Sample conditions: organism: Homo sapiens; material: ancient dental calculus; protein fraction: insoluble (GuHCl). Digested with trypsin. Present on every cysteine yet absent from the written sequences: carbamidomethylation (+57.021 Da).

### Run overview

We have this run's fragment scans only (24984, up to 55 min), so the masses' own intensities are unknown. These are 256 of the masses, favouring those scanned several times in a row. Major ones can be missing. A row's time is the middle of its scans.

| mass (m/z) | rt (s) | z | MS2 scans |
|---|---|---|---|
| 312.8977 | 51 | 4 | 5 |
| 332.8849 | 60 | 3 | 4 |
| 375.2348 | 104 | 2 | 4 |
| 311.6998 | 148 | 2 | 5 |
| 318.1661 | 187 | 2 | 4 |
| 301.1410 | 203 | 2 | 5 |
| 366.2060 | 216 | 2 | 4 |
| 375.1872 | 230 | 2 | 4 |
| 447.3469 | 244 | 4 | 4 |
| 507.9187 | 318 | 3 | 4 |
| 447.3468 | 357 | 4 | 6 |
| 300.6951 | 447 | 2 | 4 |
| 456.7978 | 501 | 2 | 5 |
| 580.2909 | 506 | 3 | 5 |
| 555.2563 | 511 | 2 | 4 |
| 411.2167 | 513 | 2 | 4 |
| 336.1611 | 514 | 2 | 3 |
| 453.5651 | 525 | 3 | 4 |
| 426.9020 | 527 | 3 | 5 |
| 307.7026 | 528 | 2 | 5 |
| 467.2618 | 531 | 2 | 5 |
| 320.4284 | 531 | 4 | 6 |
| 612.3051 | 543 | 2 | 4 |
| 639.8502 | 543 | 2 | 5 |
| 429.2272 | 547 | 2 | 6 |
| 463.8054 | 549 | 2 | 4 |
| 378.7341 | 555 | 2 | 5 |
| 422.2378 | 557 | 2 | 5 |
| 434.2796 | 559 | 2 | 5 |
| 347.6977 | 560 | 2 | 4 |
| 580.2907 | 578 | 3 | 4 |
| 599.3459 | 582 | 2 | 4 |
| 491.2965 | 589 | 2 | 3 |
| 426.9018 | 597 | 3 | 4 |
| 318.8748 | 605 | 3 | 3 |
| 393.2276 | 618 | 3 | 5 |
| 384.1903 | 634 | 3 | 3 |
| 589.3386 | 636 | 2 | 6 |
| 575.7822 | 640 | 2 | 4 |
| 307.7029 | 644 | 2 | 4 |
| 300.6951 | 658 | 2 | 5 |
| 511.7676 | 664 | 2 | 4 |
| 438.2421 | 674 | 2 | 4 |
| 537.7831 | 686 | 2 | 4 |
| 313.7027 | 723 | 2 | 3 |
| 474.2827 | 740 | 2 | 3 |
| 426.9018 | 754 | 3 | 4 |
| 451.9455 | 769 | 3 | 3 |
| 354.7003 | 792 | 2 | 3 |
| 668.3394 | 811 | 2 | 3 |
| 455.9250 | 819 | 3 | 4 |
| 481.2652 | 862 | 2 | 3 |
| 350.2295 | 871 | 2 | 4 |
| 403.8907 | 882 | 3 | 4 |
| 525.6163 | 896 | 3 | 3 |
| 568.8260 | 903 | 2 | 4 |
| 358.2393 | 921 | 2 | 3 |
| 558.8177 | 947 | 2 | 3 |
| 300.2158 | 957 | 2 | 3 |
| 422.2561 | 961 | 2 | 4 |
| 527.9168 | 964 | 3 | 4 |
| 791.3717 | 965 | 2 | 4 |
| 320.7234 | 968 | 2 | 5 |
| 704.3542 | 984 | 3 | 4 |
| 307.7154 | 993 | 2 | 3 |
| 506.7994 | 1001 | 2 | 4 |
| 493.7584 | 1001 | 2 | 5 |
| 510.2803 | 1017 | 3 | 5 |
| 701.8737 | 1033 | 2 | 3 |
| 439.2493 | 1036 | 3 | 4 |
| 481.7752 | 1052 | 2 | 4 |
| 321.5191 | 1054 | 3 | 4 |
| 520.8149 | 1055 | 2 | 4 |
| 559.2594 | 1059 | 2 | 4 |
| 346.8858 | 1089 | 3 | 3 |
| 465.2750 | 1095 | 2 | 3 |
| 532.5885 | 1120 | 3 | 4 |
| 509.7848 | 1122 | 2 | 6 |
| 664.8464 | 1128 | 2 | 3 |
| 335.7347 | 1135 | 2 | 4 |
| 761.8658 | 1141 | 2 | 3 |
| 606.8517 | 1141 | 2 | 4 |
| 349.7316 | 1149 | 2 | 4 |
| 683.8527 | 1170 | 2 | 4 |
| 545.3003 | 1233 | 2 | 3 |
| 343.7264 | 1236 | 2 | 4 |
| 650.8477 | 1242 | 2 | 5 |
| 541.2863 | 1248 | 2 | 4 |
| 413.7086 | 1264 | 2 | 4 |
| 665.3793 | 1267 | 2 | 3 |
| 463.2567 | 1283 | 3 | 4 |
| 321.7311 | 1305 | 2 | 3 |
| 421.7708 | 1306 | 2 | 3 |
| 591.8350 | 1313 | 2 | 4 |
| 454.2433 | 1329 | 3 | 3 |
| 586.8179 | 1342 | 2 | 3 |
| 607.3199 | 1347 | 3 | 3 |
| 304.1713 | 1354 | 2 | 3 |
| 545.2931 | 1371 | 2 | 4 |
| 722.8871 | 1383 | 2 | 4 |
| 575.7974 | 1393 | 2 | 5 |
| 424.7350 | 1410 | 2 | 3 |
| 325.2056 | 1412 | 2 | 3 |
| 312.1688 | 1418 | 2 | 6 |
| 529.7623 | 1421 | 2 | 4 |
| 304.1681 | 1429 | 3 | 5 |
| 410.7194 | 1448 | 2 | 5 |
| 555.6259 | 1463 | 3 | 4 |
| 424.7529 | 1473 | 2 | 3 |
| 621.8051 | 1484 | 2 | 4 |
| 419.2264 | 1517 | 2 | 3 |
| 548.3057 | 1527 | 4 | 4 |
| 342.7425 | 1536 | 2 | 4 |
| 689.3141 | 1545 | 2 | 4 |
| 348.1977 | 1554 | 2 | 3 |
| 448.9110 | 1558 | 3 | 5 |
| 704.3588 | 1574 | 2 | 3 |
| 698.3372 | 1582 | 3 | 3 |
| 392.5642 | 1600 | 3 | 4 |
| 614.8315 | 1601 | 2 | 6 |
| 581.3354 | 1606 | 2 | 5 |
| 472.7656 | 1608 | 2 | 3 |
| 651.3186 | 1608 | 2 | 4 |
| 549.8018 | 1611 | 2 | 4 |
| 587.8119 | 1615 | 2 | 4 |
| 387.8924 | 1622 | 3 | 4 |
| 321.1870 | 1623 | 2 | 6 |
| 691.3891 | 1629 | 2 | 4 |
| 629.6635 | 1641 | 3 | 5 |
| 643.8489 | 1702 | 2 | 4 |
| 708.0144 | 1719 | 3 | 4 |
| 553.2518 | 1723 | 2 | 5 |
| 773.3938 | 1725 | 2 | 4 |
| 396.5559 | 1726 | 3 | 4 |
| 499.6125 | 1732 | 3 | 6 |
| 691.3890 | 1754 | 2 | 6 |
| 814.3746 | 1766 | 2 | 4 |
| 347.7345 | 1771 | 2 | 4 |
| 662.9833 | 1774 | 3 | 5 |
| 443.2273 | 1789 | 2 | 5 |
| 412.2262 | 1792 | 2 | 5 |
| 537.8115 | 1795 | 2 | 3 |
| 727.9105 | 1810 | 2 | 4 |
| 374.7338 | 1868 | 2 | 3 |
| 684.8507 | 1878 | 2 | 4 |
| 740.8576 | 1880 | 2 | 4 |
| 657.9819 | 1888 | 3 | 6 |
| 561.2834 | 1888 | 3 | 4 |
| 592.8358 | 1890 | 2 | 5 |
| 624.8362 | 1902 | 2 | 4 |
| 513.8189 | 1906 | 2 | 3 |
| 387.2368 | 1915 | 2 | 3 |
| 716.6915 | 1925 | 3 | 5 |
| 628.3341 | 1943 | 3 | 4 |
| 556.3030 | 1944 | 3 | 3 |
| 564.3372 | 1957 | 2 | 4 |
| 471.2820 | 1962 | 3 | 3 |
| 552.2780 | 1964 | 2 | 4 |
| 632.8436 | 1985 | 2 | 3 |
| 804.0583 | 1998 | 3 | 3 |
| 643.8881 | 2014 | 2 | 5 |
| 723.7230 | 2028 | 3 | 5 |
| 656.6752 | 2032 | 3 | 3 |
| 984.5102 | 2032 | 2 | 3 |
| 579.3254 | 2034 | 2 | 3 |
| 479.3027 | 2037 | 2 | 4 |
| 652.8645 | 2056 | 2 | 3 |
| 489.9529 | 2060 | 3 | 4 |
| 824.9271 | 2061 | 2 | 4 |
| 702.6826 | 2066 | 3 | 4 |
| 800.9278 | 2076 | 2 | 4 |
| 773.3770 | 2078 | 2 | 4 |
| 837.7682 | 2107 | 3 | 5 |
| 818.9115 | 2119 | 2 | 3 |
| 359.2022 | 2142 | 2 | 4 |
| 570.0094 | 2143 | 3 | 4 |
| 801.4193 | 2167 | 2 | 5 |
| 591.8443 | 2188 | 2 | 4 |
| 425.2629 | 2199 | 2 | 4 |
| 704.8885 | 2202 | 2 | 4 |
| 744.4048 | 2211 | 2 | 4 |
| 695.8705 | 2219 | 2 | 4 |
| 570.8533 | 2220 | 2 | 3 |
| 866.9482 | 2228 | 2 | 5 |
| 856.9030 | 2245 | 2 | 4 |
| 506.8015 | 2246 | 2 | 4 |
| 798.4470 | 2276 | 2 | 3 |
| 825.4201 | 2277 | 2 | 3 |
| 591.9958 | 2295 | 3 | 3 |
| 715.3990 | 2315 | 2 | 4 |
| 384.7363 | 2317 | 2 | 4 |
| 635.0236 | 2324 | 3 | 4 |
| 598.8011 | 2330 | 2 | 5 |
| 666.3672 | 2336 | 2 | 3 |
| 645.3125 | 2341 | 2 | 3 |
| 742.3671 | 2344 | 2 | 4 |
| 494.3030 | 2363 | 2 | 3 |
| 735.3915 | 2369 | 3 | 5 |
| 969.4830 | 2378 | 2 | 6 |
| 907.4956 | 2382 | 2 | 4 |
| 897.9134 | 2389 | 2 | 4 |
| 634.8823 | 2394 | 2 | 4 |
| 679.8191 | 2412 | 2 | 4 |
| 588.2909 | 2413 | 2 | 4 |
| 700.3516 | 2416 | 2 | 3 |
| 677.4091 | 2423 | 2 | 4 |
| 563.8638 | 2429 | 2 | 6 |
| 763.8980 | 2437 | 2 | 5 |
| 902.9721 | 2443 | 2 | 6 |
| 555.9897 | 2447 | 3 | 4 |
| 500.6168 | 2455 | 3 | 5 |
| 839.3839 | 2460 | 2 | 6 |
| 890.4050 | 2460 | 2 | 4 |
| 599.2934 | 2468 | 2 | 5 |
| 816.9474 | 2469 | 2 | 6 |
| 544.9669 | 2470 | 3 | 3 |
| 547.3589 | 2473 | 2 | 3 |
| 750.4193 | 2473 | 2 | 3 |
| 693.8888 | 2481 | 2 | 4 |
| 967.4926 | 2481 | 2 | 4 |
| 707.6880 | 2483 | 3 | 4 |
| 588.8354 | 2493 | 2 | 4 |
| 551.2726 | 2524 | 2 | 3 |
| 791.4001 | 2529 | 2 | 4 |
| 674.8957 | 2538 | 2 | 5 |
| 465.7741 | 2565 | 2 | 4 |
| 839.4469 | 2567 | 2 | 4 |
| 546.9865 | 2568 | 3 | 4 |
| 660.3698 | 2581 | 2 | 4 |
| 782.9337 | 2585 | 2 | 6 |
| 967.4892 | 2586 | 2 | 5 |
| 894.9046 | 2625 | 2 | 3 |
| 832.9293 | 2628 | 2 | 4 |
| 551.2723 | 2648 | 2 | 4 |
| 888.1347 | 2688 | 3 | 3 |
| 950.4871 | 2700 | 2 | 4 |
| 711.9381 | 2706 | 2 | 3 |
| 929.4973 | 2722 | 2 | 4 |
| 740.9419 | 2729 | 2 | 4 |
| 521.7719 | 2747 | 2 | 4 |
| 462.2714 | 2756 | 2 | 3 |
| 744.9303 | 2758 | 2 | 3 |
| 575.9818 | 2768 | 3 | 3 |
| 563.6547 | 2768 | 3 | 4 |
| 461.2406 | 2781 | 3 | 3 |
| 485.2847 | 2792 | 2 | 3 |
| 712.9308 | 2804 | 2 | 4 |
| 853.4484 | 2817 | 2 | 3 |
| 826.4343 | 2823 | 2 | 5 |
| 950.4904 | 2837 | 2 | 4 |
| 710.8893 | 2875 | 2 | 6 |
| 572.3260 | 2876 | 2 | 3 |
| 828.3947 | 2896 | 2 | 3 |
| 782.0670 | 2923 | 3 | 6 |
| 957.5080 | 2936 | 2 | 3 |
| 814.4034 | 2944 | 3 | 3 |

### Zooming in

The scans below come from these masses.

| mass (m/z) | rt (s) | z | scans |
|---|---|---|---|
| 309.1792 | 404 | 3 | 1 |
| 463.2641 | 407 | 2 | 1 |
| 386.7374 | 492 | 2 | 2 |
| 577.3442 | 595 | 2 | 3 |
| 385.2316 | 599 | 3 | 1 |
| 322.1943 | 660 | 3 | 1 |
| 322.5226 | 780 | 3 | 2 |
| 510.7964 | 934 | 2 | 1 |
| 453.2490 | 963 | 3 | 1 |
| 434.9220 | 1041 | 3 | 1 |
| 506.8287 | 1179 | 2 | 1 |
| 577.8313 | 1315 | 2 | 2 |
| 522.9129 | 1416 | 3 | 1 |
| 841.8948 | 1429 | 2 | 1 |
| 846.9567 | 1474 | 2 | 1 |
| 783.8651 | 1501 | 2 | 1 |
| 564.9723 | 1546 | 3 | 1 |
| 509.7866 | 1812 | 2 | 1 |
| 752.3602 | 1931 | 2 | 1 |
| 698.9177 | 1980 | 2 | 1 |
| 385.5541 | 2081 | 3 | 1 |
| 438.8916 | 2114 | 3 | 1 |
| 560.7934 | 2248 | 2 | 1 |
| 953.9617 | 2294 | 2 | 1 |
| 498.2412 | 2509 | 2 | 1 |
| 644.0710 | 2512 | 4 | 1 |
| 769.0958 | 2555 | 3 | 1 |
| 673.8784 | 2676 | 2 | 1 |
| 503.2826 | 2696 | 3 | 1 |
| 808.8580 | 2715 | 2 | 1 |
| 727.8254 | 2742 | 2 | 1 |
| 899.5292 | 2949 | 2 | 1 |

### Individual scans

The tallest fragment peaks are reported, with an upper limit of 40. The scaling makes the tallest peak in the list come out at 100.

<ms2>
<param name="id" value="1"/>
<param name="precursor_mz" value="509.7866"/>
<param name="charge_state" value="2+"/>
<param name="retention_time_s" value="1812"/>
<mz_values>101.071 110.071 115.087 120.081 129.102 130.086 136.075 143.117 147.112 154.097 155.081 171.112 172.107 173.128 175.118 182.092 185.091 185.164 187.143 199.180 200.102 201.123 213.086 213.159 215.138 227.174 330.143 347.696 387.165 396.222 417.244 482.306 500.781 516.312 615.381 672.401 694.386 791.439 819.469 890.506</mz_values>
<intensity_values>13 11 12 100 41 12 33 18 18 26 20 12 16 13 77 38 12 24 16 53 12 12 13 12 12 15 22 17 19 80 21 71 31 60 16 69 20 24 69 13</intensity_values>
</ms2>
Ranked matches: {"QAFGVVLER": 0.99}
Fragment annotation: 101.07 a1, 120.08 imm(F), 172.11 a2, 175.12 y1, 182.09 b2-H2O, 185.16 int VL-CO, 200.10 b2, 213.16 int VL, 330.14 b3-NH3, 387.17 b4-NH3, 417.24 y3, 500.78 parent-H2O 2+, 516.31 y4, 615.38 y5, 672.40 y6, 819.47 y7, 890.51 y8

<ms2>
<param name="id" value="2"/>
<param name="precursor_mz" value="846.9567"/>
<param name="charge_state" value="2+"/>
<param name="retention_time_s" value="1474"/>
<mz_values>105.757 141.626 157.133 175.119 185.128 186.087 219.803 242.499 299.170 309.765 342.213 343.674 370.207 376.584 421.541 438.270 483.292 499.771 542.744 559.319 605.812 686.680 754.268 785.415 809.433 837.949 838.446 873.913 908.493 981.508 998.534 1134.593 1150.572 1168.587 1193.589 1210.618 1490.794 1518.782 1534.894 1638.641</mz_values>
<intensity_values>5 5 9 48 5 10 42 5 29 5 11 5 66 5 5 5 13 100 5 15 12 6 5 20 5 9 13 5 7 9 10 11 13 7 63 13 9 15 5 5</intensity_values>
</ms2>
Ranked matches: {"AINAIPDGRPEAIAER": 0.99}
Fragment annotation: 157.13 a2, 175.12 y1, 185.13 b2, 186.09 int NA, 299.17 b3, 342.21 a4, 370.21 b4, 483.29 b5, 499.77 y9 2+, 559.32 y5, 605.81 y11 2+, 785.42 y7, 837.95 parent-H2O 2+, 838.45 parent-NH3 2+, 908.49 b9, 981.51 y9-NH3, 998.53 y9, 1134.59 b11, 1193.59 y11-NH3, 1210.62 y11, 1490.79 a15, 1518.78 b15

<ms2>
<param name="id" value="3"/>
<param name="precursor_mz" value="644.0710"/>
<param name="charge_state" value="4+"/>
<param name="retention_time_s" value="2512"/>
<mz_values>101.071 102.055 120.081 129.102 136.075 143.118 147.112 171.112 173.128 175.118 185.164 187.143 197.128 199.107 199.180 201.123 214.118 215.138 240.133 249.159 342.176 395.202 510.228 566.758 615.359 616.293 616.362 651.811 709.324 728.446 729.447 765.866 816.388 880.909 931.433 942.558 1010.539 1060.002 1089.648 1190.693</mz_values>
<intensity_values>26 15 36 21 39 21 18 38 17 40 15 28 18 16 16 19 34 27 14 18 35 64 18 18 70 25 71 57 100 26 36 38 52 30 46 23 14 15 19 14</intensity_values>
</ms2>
Ranked matches: {"VNQIGSLTETLDAVEEAHRN[Deamidated]GYR": 0.98}
Fragment annotation: 101.07 imm(Q), 102.06 imm(E), 136.08 imm(Y), 143.12 int IG-CO, 171.11 int IG, 173.13 int SL-CO, 175.12 y1, 187.14 int LT-CO, 197.13 int LT-H2O, 201.12 int SL, 214.12 b2, 215.14 int LT, 342.18 b3, 395.20 y3, 510.23 y4, 566.76 y9 2+, 616.29 y10 2+, 651.81 y11 2+, 709.32 y12 2+, 765.87 y13 2+, 816.39 y14 2+, 880.91 y15 2+, 931.43 y16 2+, 1060.00 y19 2+

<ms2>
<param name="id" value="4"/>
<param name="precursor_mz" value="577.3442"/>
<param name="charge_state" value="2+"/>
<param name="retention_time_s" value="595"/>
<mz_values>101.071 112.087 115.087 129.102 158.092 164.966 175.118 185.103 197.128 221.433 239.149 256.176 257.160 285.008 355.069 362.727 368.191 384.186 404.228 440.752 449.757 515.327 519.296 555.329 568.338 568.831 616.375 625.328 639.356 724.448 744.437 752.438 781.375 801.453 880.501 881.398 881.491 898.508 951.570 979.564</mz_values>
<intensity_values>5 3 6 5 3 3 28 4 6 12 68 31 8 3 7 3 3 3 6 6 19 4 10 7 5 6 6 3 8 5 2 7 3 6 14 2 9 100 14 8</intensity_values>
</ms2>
Ranked matches: {"VRPGQTIQVR": 0.99}
Fragment annotation: 101.07 imm(Q), 112.09 imm(R-NH3), 158.09 y1-NH3, 175.12 y1, 239.15 b2-NH3, 256.18 b2, 257.16 y2-NH3, 384.19 int PGQT, 440.75 b8 2+, 449.76 y8 2+, 515.33 y4, 519.30 y9-NH3 2+, 568.34 parent-H2O 2+, 568.83 parent-NH3 2+, 616.38 y5, 625.33 int PGQTIQ, 639.36 b6, 724.45 a7, 744.44 y6, 752.44 b7, 801.45 y7, 880.50 b8, 898.51 y8, 951.57 a9, 979.56 b9

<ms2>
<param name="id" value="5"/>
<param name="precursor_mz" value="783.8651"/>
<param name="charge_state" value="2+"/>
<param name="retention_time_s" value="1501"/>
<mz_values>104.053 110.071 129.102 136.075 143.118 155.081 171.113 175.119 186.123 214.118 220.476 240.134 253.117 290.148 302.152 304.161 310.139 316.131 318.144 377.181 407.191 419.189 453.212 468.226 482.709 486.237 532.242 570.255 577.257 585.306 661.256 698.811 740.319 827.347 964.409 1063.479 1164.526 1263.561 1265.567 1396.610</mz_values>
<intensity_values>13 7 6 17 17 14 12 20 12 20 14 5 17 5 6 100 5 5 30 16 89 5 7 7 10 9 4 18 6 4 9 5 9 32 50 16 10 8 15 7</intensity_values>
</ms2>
Ranked matches: {"GIMTTVHSYTGDQ[Deamidated]R": 0.99}
Fragment annotation: 104.05 imm(M), 110.07 imm(H), 136.08 imm(Y), 143.12 a2, 171.11 b2, 175.12 y1, 302.15 b3, 304.16 y2, 419.19 y3, 482.71 y8 2+, 486.24 b5-H2O, 532.24 y9 2+, 577.26 y5, 585.31 b6-H2O, 698.81 y12 2+, 740.32 y6, 827.35 y7, 964.41 y8, 1063.48 y9, 1164.53 y10, 1263.56 b12, 1265.57 y11, 1396.61 y12

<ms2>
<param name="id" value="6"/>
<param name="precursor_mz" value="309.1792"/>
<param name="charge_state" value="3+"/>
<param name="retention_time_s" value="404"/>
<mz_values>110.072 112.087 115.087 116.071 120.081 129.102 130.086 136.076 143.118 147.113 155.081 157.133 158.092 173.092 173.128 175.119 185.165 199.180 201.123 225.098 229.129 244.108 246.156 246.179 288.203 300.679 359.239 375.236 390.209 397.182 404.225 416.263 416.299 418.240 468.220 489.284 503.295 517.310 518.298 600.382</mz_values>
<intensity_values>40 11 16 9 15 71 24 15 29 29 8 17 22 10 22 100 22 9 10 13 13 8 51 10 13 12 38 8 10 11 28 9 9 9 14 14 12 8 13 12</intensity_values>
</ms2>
Ranked matches: {"TSHAAVIAR": 0.99}
Fragment annotation: 110.07 imm(H), 112.09 imm(R-NH3), 158.09 y1-NH3, 175.12 y1, 225.10 int SH, 229.13 y2-NH3, 246.16 y2, 359.24 y3, 397.18 b4, 404.23 y8-NH3 2+, 468.22 b5, 600.38 y6

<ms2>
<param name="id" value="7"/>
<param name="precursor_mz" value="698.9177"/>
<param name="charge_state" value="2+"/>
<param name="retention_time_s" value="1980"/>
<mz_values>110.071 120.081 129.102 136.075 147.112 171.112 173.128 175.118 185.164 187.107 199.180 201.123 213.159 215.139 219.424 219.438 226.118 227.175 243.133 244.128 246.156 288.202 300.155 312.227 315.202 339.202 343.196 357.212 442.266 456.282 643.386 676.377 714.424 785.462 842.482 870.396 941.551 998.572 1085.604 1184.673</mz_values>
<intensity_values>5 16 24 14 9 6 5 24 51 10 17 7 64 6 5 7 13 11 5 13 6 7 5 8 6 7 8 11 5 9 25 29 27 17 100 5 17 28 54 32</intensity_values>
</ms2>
Ranked matches: {"IVVSGVGAAGNAIIR": 0.99}
Fragment annotation: 175.12 y1, 185.16 a2, 187.11 int VS, 199.18 int II-CO, 213.16 b2, 226.12 int VSG-H2O, 227.18 int II, 244.13 int VSG, 288.20 y2, 312.23 b3, 343.20 int VVSG, 456.28 b5, 643.39 y6, 714.42 y7, 785.46 y8, 842.48 y9, 941.55 y10, 998.57 y11, 1085.60 y12, 1184.67 y13

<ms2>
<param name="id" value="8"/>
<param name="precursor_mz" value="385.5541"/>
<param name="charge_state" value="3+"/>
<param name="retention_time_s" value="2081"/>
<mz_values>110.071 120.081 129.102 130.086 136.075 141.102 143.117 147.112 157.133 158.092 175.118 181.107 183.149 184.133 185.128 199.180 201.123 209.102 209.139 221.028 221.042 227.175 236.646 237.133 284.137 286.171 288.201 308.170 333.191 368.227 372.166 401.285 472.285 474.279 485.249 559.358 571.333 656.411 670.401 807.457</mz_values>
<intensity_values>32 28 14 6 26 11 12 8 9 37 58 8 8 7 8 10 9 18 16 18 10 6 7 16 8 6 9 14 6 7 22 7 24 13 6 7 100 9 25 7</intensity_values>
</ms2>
Ranked matches: {"LYAHVPWLR": 0.99}
Fragment annotation: 110.07 imm(H), 136.08 imm(Y), 158.09 y1-NH3, 175.12 y1, 181.11 int AH-CO, 209.10 int AH, 209.14 int HV-CO, 237.13 int HV, 284.14 int PW, 286.17 y4 2+, 288.20 y2, 308.17 int AHV, 372.17 int YAH, 474.28 y3, 485.25 b4, 571.33 y4, 670.40 y5, 807.46 y6

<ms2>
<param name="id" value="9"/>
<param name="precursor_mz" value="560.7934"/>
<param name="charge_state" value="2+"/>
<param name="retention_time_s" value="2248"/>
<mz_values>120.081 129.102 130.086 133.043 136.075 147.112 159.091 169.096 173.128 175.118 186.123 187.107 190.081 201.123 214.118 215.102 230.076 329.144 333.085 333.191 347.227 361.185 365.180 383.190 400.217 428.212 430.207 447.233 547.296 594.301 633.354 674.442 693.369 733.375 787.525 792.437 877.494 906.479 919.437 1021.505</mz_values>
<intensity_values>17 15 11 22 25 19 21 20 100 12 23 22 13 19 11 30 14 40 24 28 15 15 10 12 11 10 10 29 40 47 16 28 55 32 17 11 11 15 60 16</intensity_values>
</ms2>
Ranked matches: {"VDNVVFNWK": 0.99}
Fragment annotation: 120.08 imm(F), 129.10 y1-H2O, 130.09 y1-NH3, 147.11 y1, 159.09 imm(W), 186.12 int NV-CO, 187.11 a2, 214.12 int NV, 215.10 b2, 230.08 int DN, 329.14 b3, 333.19 y2, 361.19 int VFN, 400.22 a4, 428.21 b4, 430.21 y3-NH3, 447.23 y3, 594.30 y4, 693.37 y5, 792.44 y6, 906.48 y7, 1021.51 y8

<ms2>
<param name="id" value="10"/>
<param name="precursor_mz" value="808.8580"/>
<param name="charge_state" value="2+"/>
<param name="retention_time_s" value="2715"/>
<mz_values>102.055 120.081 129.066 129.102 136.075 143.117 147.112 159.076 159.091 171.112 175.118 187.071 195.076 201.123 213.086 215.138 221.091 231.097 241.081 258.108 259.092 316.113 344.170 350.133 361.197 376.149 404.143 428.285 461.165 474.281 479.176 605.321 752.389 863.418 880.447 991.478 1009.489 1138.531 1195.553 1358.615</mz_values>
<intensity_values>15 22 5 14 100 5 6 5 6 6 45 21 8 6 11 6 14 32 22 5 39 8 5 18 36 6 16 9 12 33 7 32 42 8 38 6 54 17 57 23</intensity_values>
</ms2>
Ranked matches: no confident match

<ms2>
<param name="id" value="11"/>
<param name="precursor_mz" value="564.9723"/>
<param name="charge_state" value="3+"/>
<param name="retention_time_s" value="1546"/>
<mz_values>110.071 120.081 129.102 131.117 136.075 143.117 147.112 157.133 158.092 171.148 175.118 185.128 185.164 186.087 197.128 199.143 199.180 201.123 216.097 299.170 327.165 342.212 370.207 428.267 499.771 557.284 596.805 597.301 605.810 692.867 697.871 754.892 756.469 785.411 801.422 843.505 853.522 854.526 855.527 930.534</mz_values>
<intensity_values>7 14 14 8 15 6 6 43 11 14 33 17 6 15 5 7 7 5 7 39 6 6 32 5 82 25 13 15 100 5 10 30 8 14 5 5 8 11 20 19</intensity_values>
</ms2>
The same neutral mass as scan 2, at another charge. The peaks in common include scan 2's b2, b3, b4, y1, y7, y9 2+ and y11 2+.
Ranked matches: {"AINAIPDGRPEAIAER": 0.99}
Fragment annotation: 157.13 a2, 158.09 y1-NH3, 175.12 y1, 185.13 b2, 186.09 int NA, 299.17 b3, 342.21 a4, 370.21 b4, 499.77 y9 2+, 557.28 y10 2+, 596.81 y11-H2O 2+, 597.30 y11-NH3 2+, 605.81 y11 2+, 697.87 y13 2+, 754.89 y14 2+, 785.41 y7

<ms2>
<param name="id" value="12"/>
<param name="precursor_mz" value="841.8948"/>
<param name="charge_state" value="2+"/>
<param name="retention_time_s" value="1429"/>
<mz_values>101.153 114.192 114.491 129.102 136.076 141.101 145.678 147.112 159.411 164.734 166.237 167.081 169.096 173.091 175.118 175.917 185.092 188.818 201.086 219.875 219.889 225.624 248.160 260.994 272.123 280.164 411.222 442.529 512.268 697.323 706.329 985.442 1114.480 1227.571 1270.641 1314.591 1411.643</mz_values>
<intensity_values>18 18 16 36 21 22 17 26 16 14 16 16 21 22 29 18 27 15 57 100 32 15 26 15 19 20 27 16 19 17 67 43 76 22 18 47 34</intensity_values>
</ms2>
Ranked matches: {"AEAPSLEEQTDTYTK": 0.99}
Fragment annotation: 129.10 y1-H2O, 136.08 imm(Y), 141.10 int AP-CO, 147.11 y1, 167.08 int PS-H2O, 169.10 int AP, 173.09 a2, 185.09 int PS, 201.09 b2, 248.16 y2, 272.12 b3, 411.22 y3, 512.27 y4, 697.32 y12-H2O 2+, 706.33 y12 2+, 985.44 y8, 1114.48 y9, 1227.57 y10, 1314.59 y11, 1411.64 y12

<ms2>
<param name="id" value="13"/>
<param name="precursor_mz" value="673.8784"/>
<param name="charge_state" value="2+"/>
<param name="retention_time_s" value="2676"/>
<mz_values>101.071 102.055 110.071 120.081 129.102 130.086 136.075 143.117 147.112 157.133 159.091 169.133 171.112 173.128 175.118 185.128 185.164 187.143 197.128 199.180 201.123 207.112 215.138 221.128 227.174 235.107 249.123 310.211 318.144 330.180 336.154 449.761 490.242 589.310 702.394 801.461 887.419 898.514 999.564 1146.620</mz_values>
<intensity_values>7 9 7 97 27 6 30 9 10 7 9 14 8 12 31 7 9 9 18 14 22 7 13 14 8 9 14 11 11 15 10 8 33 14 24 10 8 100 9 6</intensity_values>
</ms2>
Ranked matches: {"LSFTPVLVPMSR": 0.99}
Fragment annotation: 120.08 imm(F), 169.13 int PV-CO, 173.13 a2, 175.12 y1, 197.13 int PV, 201.12 b2, 207.11 int SF-CO, 221.13 int FT-CO, 235.11 int SF, 249.12 int FT, 310.21 int PVL, 318.14 int SFT-H2O, 330.18 b3-H2O, 336.15 int SFT, 449.76 y8 2+, 490.24 y4, 589.31 y5, 702.39 y6, 801.46 y7, 898.51 y8, 999.56 y9, 1146.62 y10

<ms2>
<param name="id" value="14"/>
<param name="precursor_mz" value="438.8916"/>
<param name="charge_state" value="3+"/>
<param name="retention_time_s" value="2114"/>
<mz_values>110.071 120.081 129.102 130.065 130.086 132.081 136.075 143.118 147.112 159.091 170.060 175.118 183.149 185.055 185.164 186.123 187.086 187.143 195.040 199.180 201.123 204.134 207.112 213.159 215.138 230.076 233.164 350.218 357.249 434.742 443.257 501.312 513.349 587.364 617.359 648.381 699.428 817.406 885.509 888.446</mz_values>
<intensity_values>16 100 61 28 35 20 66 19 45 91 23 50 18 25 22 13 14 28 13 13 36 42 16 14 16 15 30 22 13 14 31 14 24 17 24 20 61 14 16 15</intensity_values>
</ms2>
Ranked matches: {"DNEAWWRPLK": 0.99}
Fragment annotation: 129.10 y1-H2O, 130.09 y1-NH3, 147.11 y1, 159.09 imm(W), 230.08 b2, 350.22 y5 2+, 357.25 y3, 434.74 y6-NH3 2+, 443.26 y6 2+, 513.35 y4, 699.43 y5, 885.51 y6

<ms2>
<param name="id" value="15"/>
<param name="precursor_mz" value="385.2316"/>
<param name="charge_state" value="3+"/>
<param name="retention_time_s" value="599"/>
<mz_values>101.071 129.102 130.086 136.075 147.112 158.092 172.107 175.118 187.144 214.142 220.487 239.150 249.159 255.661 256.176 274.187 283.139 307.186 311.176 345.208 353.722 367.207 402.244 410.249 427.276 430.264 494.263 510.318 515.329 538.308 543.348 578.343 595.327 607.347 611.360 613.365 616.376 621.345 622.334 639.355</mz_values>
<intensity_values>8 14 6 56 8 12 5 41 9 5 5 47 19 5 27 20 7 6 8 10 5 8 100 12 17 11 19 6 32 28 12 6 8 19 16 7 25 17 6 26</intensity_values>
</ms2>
Same neutral mass as scan 4, in a different charge state and at about the same time. Recurring here: scan 4's b2, b6, y1, y4 and y5.
Ranked matches: {"VRPGQTIQVR": 0.99}
Fragment annotation: 101.07 imm(Q), 158.09 y1-NH3, 175.12 y1, 239.15 b2-NH3, 256.18 b2, 274.19 y2, 283.14 int PGQ, 311.18 b6-H2O 2+, 402.24 y3, 410.25 b4, 515.33 y4, 538.31 b5, 611.36 a6, 616.38 y5, 621.35 b6-H2O, 622.33 b6-NH3, 639.36 b6

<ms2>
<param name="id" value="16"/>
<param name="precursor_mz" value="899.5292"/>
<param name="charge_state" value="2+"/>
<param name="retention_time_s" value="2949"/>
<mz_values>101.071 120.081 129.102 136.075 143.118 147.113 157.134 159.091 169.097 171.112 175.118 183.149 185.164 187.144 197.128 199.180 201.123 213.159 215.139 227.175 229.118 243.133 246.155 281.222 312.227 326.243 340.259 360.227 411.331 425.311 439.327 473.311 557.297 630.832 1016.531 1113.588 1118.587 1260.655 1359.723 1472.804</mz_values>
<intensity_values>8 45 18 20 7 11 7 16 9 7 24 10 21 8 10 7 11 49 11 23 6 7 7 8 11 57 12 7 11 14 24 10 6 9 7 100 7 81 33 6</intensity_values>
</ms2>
Ranked matches: {"VLLLVFPTNEELAIAR": 0.99}
Fragment annotation: 120.08 imm(F), 175.12 y1, 185.16 a2, 199.18 int LL-CO, 213.16 b2, 215.14 int EL-CO, 227.18 int LL, 243.13 int EL, 246.16 y2, 326.24 b3, 340.26 int LLL, 360.23 int LVF, 411.33 a4, 439.33 b4, 473.31 int LLVF, 557.30 y10 2+, 630.83 y11 2+, 1016.53 y9, 1113.59 y10, 1260.66 y11, 1359.72 y12, 1472.80 y13

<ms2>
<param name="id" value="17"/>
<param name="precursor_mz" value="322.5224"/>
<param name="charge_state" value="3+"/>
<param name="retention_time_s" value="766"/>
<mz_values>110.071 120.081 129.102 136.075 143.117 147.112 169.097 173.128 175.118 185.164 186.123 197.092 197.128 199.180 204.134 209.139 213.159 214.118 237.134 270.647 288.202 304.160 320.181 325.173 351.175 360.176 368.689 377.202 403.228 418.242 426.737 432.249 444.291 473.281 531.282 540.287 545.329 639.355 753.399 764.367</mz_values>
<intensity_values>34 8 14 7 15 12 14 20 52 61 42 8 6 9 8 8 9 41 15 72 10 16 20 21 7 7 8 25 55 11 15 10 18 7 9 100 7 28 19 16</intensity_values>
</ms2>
Ranked matches: {"LVNVHVQ[Deamidated]R": 0.99}
Fragment annotation: 110.07 imm(H), 175.12 y1, 185.16 a2, 186.12 int VN-CO, 209.14 int VH-CO, 213.16 b2, 214.12 int VN, 237.13 int VH, 270.65 y4 2+, 304.16 y2, 320.18 y5 2+, 351.18 int NVH, 368.69 y6-NH3 2+, 377.20 y6 2+, 403.23 y3, 426.74 y7 2+, 540.29 y4, 639.36 y5, 753.40 y6

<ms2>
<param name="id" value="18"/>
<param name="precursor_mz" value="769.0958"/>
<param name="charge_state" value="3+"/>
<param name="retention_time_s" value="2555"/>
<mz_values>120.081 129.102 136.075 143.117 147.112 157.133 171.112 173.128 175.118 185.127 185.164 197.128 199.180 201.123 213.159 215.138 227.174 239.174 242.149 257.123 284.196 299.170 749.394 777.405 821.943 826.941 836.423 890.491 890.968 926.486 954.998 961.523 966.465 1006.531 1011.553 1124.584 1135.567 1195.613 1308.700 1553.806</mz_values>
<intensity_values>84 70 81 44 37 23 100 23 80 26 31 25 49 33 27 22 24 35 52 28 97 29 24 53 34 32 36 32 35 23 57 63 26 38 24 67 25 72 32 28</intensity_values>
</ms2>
Ranked matches: {"VAIIGAGAVGSTLAYACVTKGVAR": 0.99}
Fragment annotation: 136.08 imm(Y), 143.12 a2, 157.13 int AI-CO, 171.11 b2, 173.13 int VT-CO, 175.12 y1, 185.13 int AI, 197.13 int TL-H2O, 199.18 int II-CO, 201.12 int VT, 215.14 int TL, 227.17 int II, 242.15 int IGA, 257.12 int GAGA, 284.20 b3, 299.17 int IGAG, 777.41 y15 2+, 826.94 y16 2+, 890.49 y8, 890.97 y18 2+, 926.49 y19 2+, 955.00 y20 2+, 961.52 y9, 1124.58 y10, 1195.61 y11, 1308.70 y12, 1553.81 y15

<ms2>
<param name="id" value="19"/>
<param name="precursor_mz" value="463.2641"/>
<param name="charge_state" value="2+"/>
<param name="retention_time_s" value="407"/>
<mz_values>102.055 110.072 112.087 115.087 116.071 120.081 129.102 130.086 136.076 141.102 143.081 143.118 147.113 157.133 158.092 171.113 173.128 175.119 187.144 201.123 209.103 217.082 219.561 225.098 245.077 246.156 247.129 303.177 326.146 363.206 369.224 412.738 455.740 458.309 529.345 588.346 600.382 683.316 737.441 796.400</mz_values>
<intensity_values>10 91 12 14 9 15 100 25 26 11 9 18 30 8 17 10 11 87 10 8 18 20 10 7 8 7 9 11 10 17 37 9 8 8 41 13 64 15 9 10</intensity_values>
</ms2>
Same neutral mass as scan 6, in a different charge state and at about the same time. The peaks in common include scan 6's y1, y2 and y6.
Ranked matches: {"TSHAAVIAR": 0.99}
Fragment annotation: 110.07 imm(H), 112.09 imm(R-NH3), 115.09 int AA-CO, 143.08 int AA, 143.12 int AV-CO, 158.09 y1-NH3, 171.11 int AV, 175.12 y1, 209.10 int HA, 225.10 int SH, 246.16 y2, 326.15 b3, 369.22 y7 2+, 412.74 y8 2+, 458.31 y4, 529.35 y5, 600.38 y6, 737.44 y7

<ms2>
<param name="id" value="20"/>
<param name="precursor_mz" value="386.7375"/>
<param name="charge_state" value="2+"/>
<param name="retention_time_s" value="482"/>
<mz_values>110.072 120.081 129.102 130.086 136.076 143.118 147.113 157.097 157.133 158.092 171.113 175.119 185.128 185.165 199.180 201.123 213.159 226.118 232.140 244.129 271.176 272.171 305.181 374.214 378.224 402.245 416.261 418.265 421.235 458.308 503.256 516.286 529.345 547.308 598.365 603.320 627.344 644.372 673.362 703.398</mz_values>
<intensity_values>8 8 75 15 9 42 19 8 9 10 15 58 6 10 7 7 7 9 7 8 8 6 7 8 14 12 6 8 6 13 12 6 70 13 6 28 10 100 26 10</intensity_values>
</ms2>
Ranked matches: {"KN[Deamidated]AGILR": 0.90, "KN[Deamidated]AGLLR": 0.10}
The sequence fits with Ile and with Leu.
Fragment annotation, taking the likeliest candidate: 143.12 int GI-CO, 158.09 y1-NH3, 171.11 int GI, 175.12 y1, 226.12 b2-H2O, 244.13 b2, 271.18 y2-NH3, 378.22 parent-NH3 2+, 458.31 y4, 529.35 y5, 627.34 y6-NH3, 644.37 y6

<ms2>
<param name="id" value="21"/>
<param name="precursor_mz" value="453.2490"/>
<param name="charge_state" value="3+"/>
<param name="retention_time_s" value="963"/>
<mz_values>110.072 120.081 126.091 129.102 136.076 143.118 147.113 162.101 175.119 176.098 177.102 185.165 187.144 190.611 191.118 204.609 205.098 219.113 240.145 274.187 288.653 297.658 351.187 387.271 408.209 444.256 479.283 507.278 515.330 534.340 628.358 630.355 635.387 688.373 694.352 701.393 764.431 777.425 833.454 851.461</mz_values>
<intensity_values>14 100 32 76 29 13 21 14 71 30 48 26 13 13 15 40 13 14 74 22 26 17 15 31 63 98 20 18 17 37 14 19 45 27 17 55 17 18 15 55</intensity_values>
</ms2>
Ranked matches: {"RGHGVSETFIVR": 0.99}
Fragment annotation: 110.07 imm(H), 120.08 imm(F), 175.12 y1, 176.10 b3 2+, 204.61 b4 2+, 274.19 y2, 288.65 b6-H2O 2+, 297.66 b6 2+, 351.19 b3, 387.27 y3, 408.21 b4, 479.28 a5, 507.28 b5, 534.34 y4, 635.39 y5, 764.43 y6, 833.45 y7-H2O, 851.46 y7

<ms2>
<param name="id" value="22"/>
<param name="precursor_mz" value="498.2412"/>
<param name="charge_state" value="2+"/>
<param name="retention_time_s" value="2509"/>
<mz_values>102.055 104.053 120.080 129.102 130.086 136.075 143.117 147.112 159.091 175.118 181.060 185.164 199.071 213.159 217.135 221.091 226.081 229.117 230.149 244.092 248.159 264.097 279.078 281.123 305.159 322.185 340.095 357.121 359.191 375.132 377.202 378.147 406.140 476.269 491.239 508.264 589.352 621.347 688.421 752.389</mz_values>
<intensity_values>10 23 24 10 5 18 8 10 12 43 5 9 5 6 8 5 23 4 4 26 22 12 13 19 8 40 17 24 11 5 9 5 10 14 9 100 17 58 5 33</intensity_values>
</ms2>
Ranked matches: {"ENMLWFR": 0.90}
Fragment annotation: 102.06 a1, 104.05 imm(M), 120.08 imm(F), 159.09 imm(W), 175.12 y1, 226.08 b2-H2O, 244.09 b2, 305.16 y2-NH3, 322.19 y2, 357.12 b3-H2O, 375.13 b3, 491.24 y3-NH3, 508.26 y3, 621.35 y4, 752.39 y5

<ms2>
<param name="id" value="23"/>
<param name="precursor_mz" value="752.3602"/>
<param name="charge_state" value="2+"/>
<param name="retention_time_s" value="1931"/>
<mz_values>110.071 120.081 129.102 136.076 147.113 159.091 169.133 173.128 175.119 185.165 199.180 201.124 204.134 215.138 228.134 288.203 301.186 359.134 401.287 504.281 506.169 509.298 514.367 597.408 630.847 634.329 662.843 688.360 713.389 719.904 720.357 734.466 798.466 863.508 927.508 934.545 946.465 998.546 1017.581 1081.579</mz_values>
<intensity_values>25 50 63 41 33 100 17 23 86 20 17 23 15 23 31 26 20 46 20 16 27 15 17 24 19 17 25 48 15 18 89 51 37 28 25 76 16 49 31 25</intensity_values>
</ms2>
Ranked matches: {"DGWM[Oxidation]AEHM[Oxidation]LILR": 0.99}
Fragment annotation: 110.07 imm(H), 159.09 imm(W), 175.12 y1, 288.20 y2, 359.13 b3, 401.29 y3, 506.17 b4, 514.37 y4, 597.41 y5-CH4SO, 720.36 parent-CH4SO 2+, 734.47 y6-CH4SO, 798.47 y6, 863.51 y7-CH4SO, 927.51 y7, 934.55 y8-CH4SO, 998.55 y8, 1081.58 y9-CH4SO

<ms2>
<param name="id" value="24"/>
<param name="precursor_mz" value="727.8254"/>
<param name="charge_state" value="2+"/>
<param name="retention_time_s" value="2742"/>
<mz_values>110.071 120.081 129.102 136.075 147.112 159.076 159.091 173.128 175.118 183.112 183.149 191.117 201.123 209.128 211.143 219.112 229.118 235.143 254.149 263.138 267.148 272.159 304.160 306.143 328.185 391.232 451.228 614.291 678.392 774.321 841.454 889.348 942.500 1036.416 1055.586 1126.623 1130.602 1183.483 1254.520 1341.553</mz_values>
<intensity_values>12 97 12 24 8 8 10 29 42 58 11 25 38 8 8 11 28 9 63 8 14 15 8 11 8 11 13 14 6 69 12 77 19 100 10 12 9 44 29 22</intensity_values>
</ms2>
Ranked matches: {"LSAFFDCYFER": 0.99}
Fragment annotation: 120.08 imm(F), 136.08 imm(Y), 159.08 int SA, 173.13 a2, 175.12 y1, 183.11 b2-H2O, 191.12 int AF-CO, 201.12 b2, 219.11 int AF, 254.15 b3-H2O, 272.16 b3, 304.16 y2, 306.14 int SAF, 451.23 y3, 614.29 y4, 774.32 y5, 889.35 y6, 1036.42 y7, 1183.48 y8, 1254.52 y9, 1341.55 y10

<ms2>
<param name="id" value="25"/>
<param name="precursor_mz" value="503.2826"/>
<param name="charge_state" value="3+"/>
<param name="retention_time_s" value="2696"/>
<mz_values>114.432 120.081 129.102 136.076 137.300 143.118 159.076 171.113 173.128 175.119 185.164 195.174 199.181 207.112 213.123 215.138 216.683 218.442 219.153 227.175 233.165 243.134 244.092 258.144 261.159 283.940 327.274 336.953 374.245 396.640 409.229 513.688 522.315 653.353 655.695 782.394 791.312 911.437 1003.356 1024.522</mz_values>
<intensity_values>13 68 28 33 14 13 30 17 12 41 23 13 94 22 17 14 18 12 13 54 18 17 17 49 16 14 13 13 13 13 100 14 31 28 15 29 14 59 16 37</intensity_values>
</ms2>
Ranked matches: {"TGVILIEEMLPHR": 0.99}
Fragment annotation: 159.08 b2, 175.12 y1, 258.14 b3, 409.23 y3, 522.32 y4, 653.35 y5, 782.39 y6, 911.44 y7, 1024.52 y8

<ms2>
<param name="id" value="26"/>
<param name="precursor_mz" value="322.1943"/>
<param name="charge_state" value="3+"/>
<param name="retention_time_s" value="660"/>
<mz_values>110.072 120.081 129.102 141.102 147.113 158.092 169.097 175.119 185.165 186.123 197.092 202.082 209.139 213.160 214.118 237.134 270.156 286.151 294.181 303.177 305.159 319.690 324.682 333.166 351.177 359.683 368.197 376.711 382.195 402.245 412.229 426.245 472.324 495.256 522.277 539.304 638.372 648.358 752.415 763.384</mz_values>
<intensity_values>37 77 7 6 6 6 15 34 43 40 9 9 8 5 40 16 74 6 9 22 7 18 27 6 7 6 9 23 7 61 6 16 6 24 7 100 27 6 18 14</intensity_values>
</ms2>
Against scan 17, this peptide measures about 0.98 Da lighter. Recurring here: that scan's b2 and y1. Moved by the same mass, divided by the ion's charge: that scan's y2 to 303.18, y3 to 402.25, y4 to 539.30, y4 2+ to 270.16, y5 to 638.37.
Ranked matches: {"LVNVHVQR": 0.99}
Fragment annotation: 110.07 imm(H), 158.09 y1-NH3, 175.12 y1, 185.17 a2, 186.12 int VN-CO, 209.14 int VH-CO, 213.16 b2, 214.12 int VN, 237.13 int VH, 270.16 y4 2+, 286.15 y2-NH3, 303.18 y2, 319.69 y5 2+, 351.18 int NVH, 368.20 y6-NH3 2+, 376.71 y6 2+, 402.25 y3, 426.25 y7 2+, 522.28 y4-NH3, 539.30 y4, 638.37 y5, 752.42 y6

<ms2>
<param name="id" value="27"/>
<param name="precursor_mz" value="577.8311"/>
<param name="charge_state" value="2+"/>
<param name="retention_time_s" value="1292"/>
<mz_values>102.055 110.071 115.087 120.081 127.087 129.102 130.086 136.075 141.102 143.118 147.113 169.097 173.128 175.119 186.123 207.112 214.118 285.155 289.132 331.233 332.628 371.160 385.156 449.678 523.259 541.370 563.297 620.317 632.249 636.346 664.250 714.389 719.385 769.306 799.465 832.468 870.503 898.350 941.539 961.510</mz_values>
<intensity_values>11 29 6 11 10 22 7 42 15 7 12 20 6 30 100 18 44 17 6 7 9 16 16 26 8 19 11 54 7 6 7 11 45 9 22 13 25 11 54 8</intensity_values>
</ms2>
Ranked matches: {"NVAAGSNPIALK": 0.99}
Fragment annotation: 129.10 y1-H2O, 130.09 y1-NH3, 147.11 y1, 186.12 a2, 214.12 b2, 285.16 b3, 331.23 y3, 541.37 y5, 799.47 y8, 870.50 y9, 941.54 y10

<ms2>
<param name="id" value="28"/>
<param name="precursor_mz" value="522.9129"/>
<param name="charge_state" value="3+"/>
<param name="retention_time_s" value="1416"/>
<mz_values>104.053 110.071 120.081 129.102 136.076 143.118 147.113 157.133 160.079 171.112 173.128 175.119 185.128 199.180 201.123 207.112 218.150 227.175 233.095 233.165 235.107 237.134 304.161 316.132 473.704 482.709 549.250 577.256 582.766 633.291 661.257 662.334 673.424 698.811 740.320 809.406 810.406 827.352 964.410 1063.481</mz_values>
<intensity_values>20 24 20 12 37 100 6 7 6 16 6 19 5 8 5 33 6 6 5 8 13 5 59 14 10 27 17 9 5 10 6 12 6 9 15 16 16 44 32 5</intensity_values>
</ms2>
The same neutral mass as scan 5, in a different charge state. Shared peaks include that scan's y2, y5, y6, y7, y8, y8 2+, y9 and y12 2+.
Ranked matches: {"GIMTTVHSYTGDQ[Deamidated]R": 0.99}
Fragment annotation: 104.05 imm(M), 110.07 imm(H), 136.08 imm(Y), 143.12 a2, 171.11 b2, 173.13 int TV-CO, 175.12 y1, 201.12 int TV, 233.10 int MT, 237.13 int VH, 304.16 y2, 473.70 y8-H2O 2+, 482.71 y8 2+, 577.26 y5, 582.77 y10 2+, 633.29 y11 2+, 698.81 y12 2+, 740.32 y6, 827.35 y7, 964.41 y8, 1063.48 y9

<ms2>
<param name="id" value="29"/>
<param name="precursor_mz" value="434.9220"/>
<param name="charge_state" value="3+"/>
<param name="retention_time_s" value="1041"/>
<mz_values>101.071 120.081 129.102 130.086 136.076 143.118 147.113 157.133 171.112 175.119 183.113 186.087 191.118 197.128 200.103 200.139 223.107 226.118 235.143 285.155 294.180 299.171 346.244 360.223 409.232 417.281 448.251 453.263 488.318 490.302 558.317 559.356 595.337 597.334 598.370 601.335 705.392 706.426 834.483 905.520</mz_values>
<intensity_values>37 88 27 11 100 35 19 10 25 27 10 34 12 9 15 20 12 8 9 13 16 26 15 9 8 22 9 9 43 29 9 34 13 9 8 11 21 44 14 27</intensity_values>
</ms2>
Ranked matches: {"SLIQRFPVTNK": 0.30}
Fragment annotation: 101.07 imm(Q), 120.08 imm(F), 129.10 y1-H2O, 130.09 y1-NH3, 147.11 y1, 183.11 b2-H2O, 558.32 y5, 598.37 b5, 705.39 y6

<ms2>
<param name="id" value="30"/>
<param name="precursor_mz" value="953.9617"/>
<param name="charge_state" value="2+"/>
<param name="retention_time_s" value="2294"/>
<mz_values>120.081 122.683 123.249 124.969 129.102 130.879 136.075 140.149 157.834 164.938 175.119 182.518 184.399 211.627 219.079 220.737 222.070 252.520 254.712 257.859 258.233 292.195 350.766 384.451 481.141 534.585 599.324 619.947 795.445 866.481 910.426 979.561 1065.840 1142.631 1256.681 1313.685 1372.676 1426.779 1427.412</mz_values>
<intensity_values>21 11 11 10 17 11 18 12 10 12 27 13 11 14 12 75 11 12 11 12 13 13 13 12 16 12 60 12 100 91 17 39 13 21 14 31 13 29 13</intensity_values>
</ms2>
Ranked matches: {"MSDM[Oxidation]LGNYIAPVPAQQR": 0.95}
Fragment annotation: 136.08 imm(Y), 175.12 y1, 219.08 b2, 481.14 b4, 599.32 y5, 795.45 y7, 866.48 y8, 979.56 y9, 1142.63 y10, 1256.68 y11, 1313.69 y12, 1426.78 y13

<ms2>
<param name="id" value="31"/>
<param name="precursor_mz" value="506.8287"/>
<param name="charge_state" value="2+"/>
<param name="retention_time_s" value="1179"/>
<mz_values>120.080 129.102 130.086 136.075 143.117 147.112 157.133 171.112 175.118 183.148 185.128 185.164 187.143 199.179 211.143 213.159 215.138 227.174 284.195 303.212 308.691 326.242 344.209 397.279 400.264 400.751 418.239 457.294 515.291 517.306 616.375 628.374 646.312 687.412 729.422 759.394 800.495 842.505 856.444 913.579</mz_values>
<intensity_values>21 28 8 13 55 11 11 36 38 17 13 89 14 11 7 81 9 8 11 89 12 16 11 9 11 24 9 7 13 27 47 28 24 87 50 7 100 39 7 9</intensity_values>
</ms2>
Ranked matches: {"VLLAVVDKR": 0.99}
Fragment annotation: 143.12 int AV-CO, 157.13 int LA-CO, 171.11 int AV, 175.12 y1, 185.13 int LA, 185.16 a2, 199.18 int LL-CO, 213.16 b2, 227.17 int LL, 284.20 int LAV, 303.21 y2, 308.69 y5 2+, 326.24 b3, 344.21 y6 2+, 397.28 b4, 400.75 y7 2+, 418.24 y3, 457.29 y8 2+, 517.31 y4, 616.38 y5, 687.41 y6, 800.50 y7, 913.58 y8

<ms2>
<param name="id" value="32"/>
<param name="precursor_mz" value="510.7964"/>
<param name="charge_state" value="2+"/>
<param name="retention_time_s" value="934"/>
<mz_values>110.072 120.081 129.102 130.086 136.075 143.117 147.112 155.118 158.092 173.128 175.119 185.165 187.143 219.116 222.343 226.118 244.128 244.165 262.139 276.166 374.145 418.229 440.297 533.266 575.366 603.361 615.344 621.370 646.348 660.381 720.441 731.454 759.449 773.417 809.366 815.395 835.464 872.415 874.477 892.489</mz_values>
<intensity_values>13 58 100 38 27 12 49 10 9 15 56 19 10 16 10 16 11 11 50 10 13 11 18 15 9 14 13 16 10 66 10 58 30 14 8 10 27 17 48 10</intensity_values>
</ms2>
Ranked matches: {"RVALYGVDK": 0.99}
Fragment annotation: 129.10 y1-H2O, 130.09 y1-NH3, 136.08 imm(Y), 147.11 y1, 244.13 y2-H2O, 262.14 y2, 418.23 y4, 440.30 b4, 575.37 a5, 603.36 b5, 660.38 b6, 731.45 a7, 759.45 b7, 874.48 b8

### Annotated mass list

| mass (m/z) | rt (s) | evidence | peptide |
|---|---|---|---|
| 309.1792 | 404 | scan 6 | TSHAAVIAR |
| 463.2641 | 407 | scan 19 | TSHAAVIAR |
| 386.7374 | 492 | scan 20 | KN[Deamidated]AGILR |
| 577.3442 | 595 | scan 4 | VRPGQTIQVR |
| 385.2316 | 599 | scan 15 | VRPGQTIQVR |
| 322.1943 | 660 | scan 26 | LVNVHVQR |
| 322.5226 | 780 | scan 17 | LVNVHVQ[Deamidated]R |
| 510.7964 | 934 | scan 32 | RVALYGVDK |
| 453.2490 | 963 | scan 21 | RGHGVSETFIVR |
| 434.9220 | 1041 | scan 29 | SLIQRFPVTNK (only a guess) |
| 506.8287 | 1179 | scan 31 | VLLAVVDKR |
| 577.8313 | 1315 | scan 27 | NVAAGSNPIALK |
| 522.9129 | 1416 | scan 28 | GIMTTVHSYTGDQ[Deamidated]R |
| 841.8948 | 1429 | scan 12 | AEAPSLEEQTDTYTK |
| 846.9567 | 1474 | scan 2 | AINAIPDGRPEAIAER |
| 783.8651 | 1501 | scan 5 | GIMTTVHSYTGDQ[Deamidated]R |
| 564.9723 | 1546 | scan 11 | AINAIPDGRPEAIAER |
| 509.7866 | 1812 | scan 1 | QAFGVVLER |
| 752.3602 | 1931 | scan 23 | DGWM[Oxidation]AEHM[Oxidation]LILR |
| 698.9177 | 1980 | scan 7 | IVVSGVGAAGNAIIR |
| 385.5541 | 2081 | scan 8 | LYAHVPWLR |
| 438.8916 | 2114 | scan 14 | DNEAWWRPLK |
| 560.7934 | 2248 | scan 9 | VDNVVFNWK |
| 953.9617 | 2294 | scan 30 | MSDM[Oxidation]LGNYIAPVPAQQR |
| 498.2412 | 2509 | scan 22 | ENMLWFR |
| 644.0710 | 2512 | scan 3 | VNQIGSLTETLDAVEEAHRN[Deamidated]GYR |
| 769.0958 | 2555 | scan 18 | VAIIGAGAVGSTLAYACVTKGVAR |
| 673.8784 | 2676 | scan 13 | LSFTPVLVPMSR |
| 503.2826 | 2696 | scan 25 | TGVILIEEMLPHR |
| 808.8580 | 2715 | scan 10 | unlabelled |
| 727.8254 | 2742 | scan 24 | LSAFFDCYFER |
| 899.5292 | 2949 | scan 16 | VLLLVFPTNEELAIAR |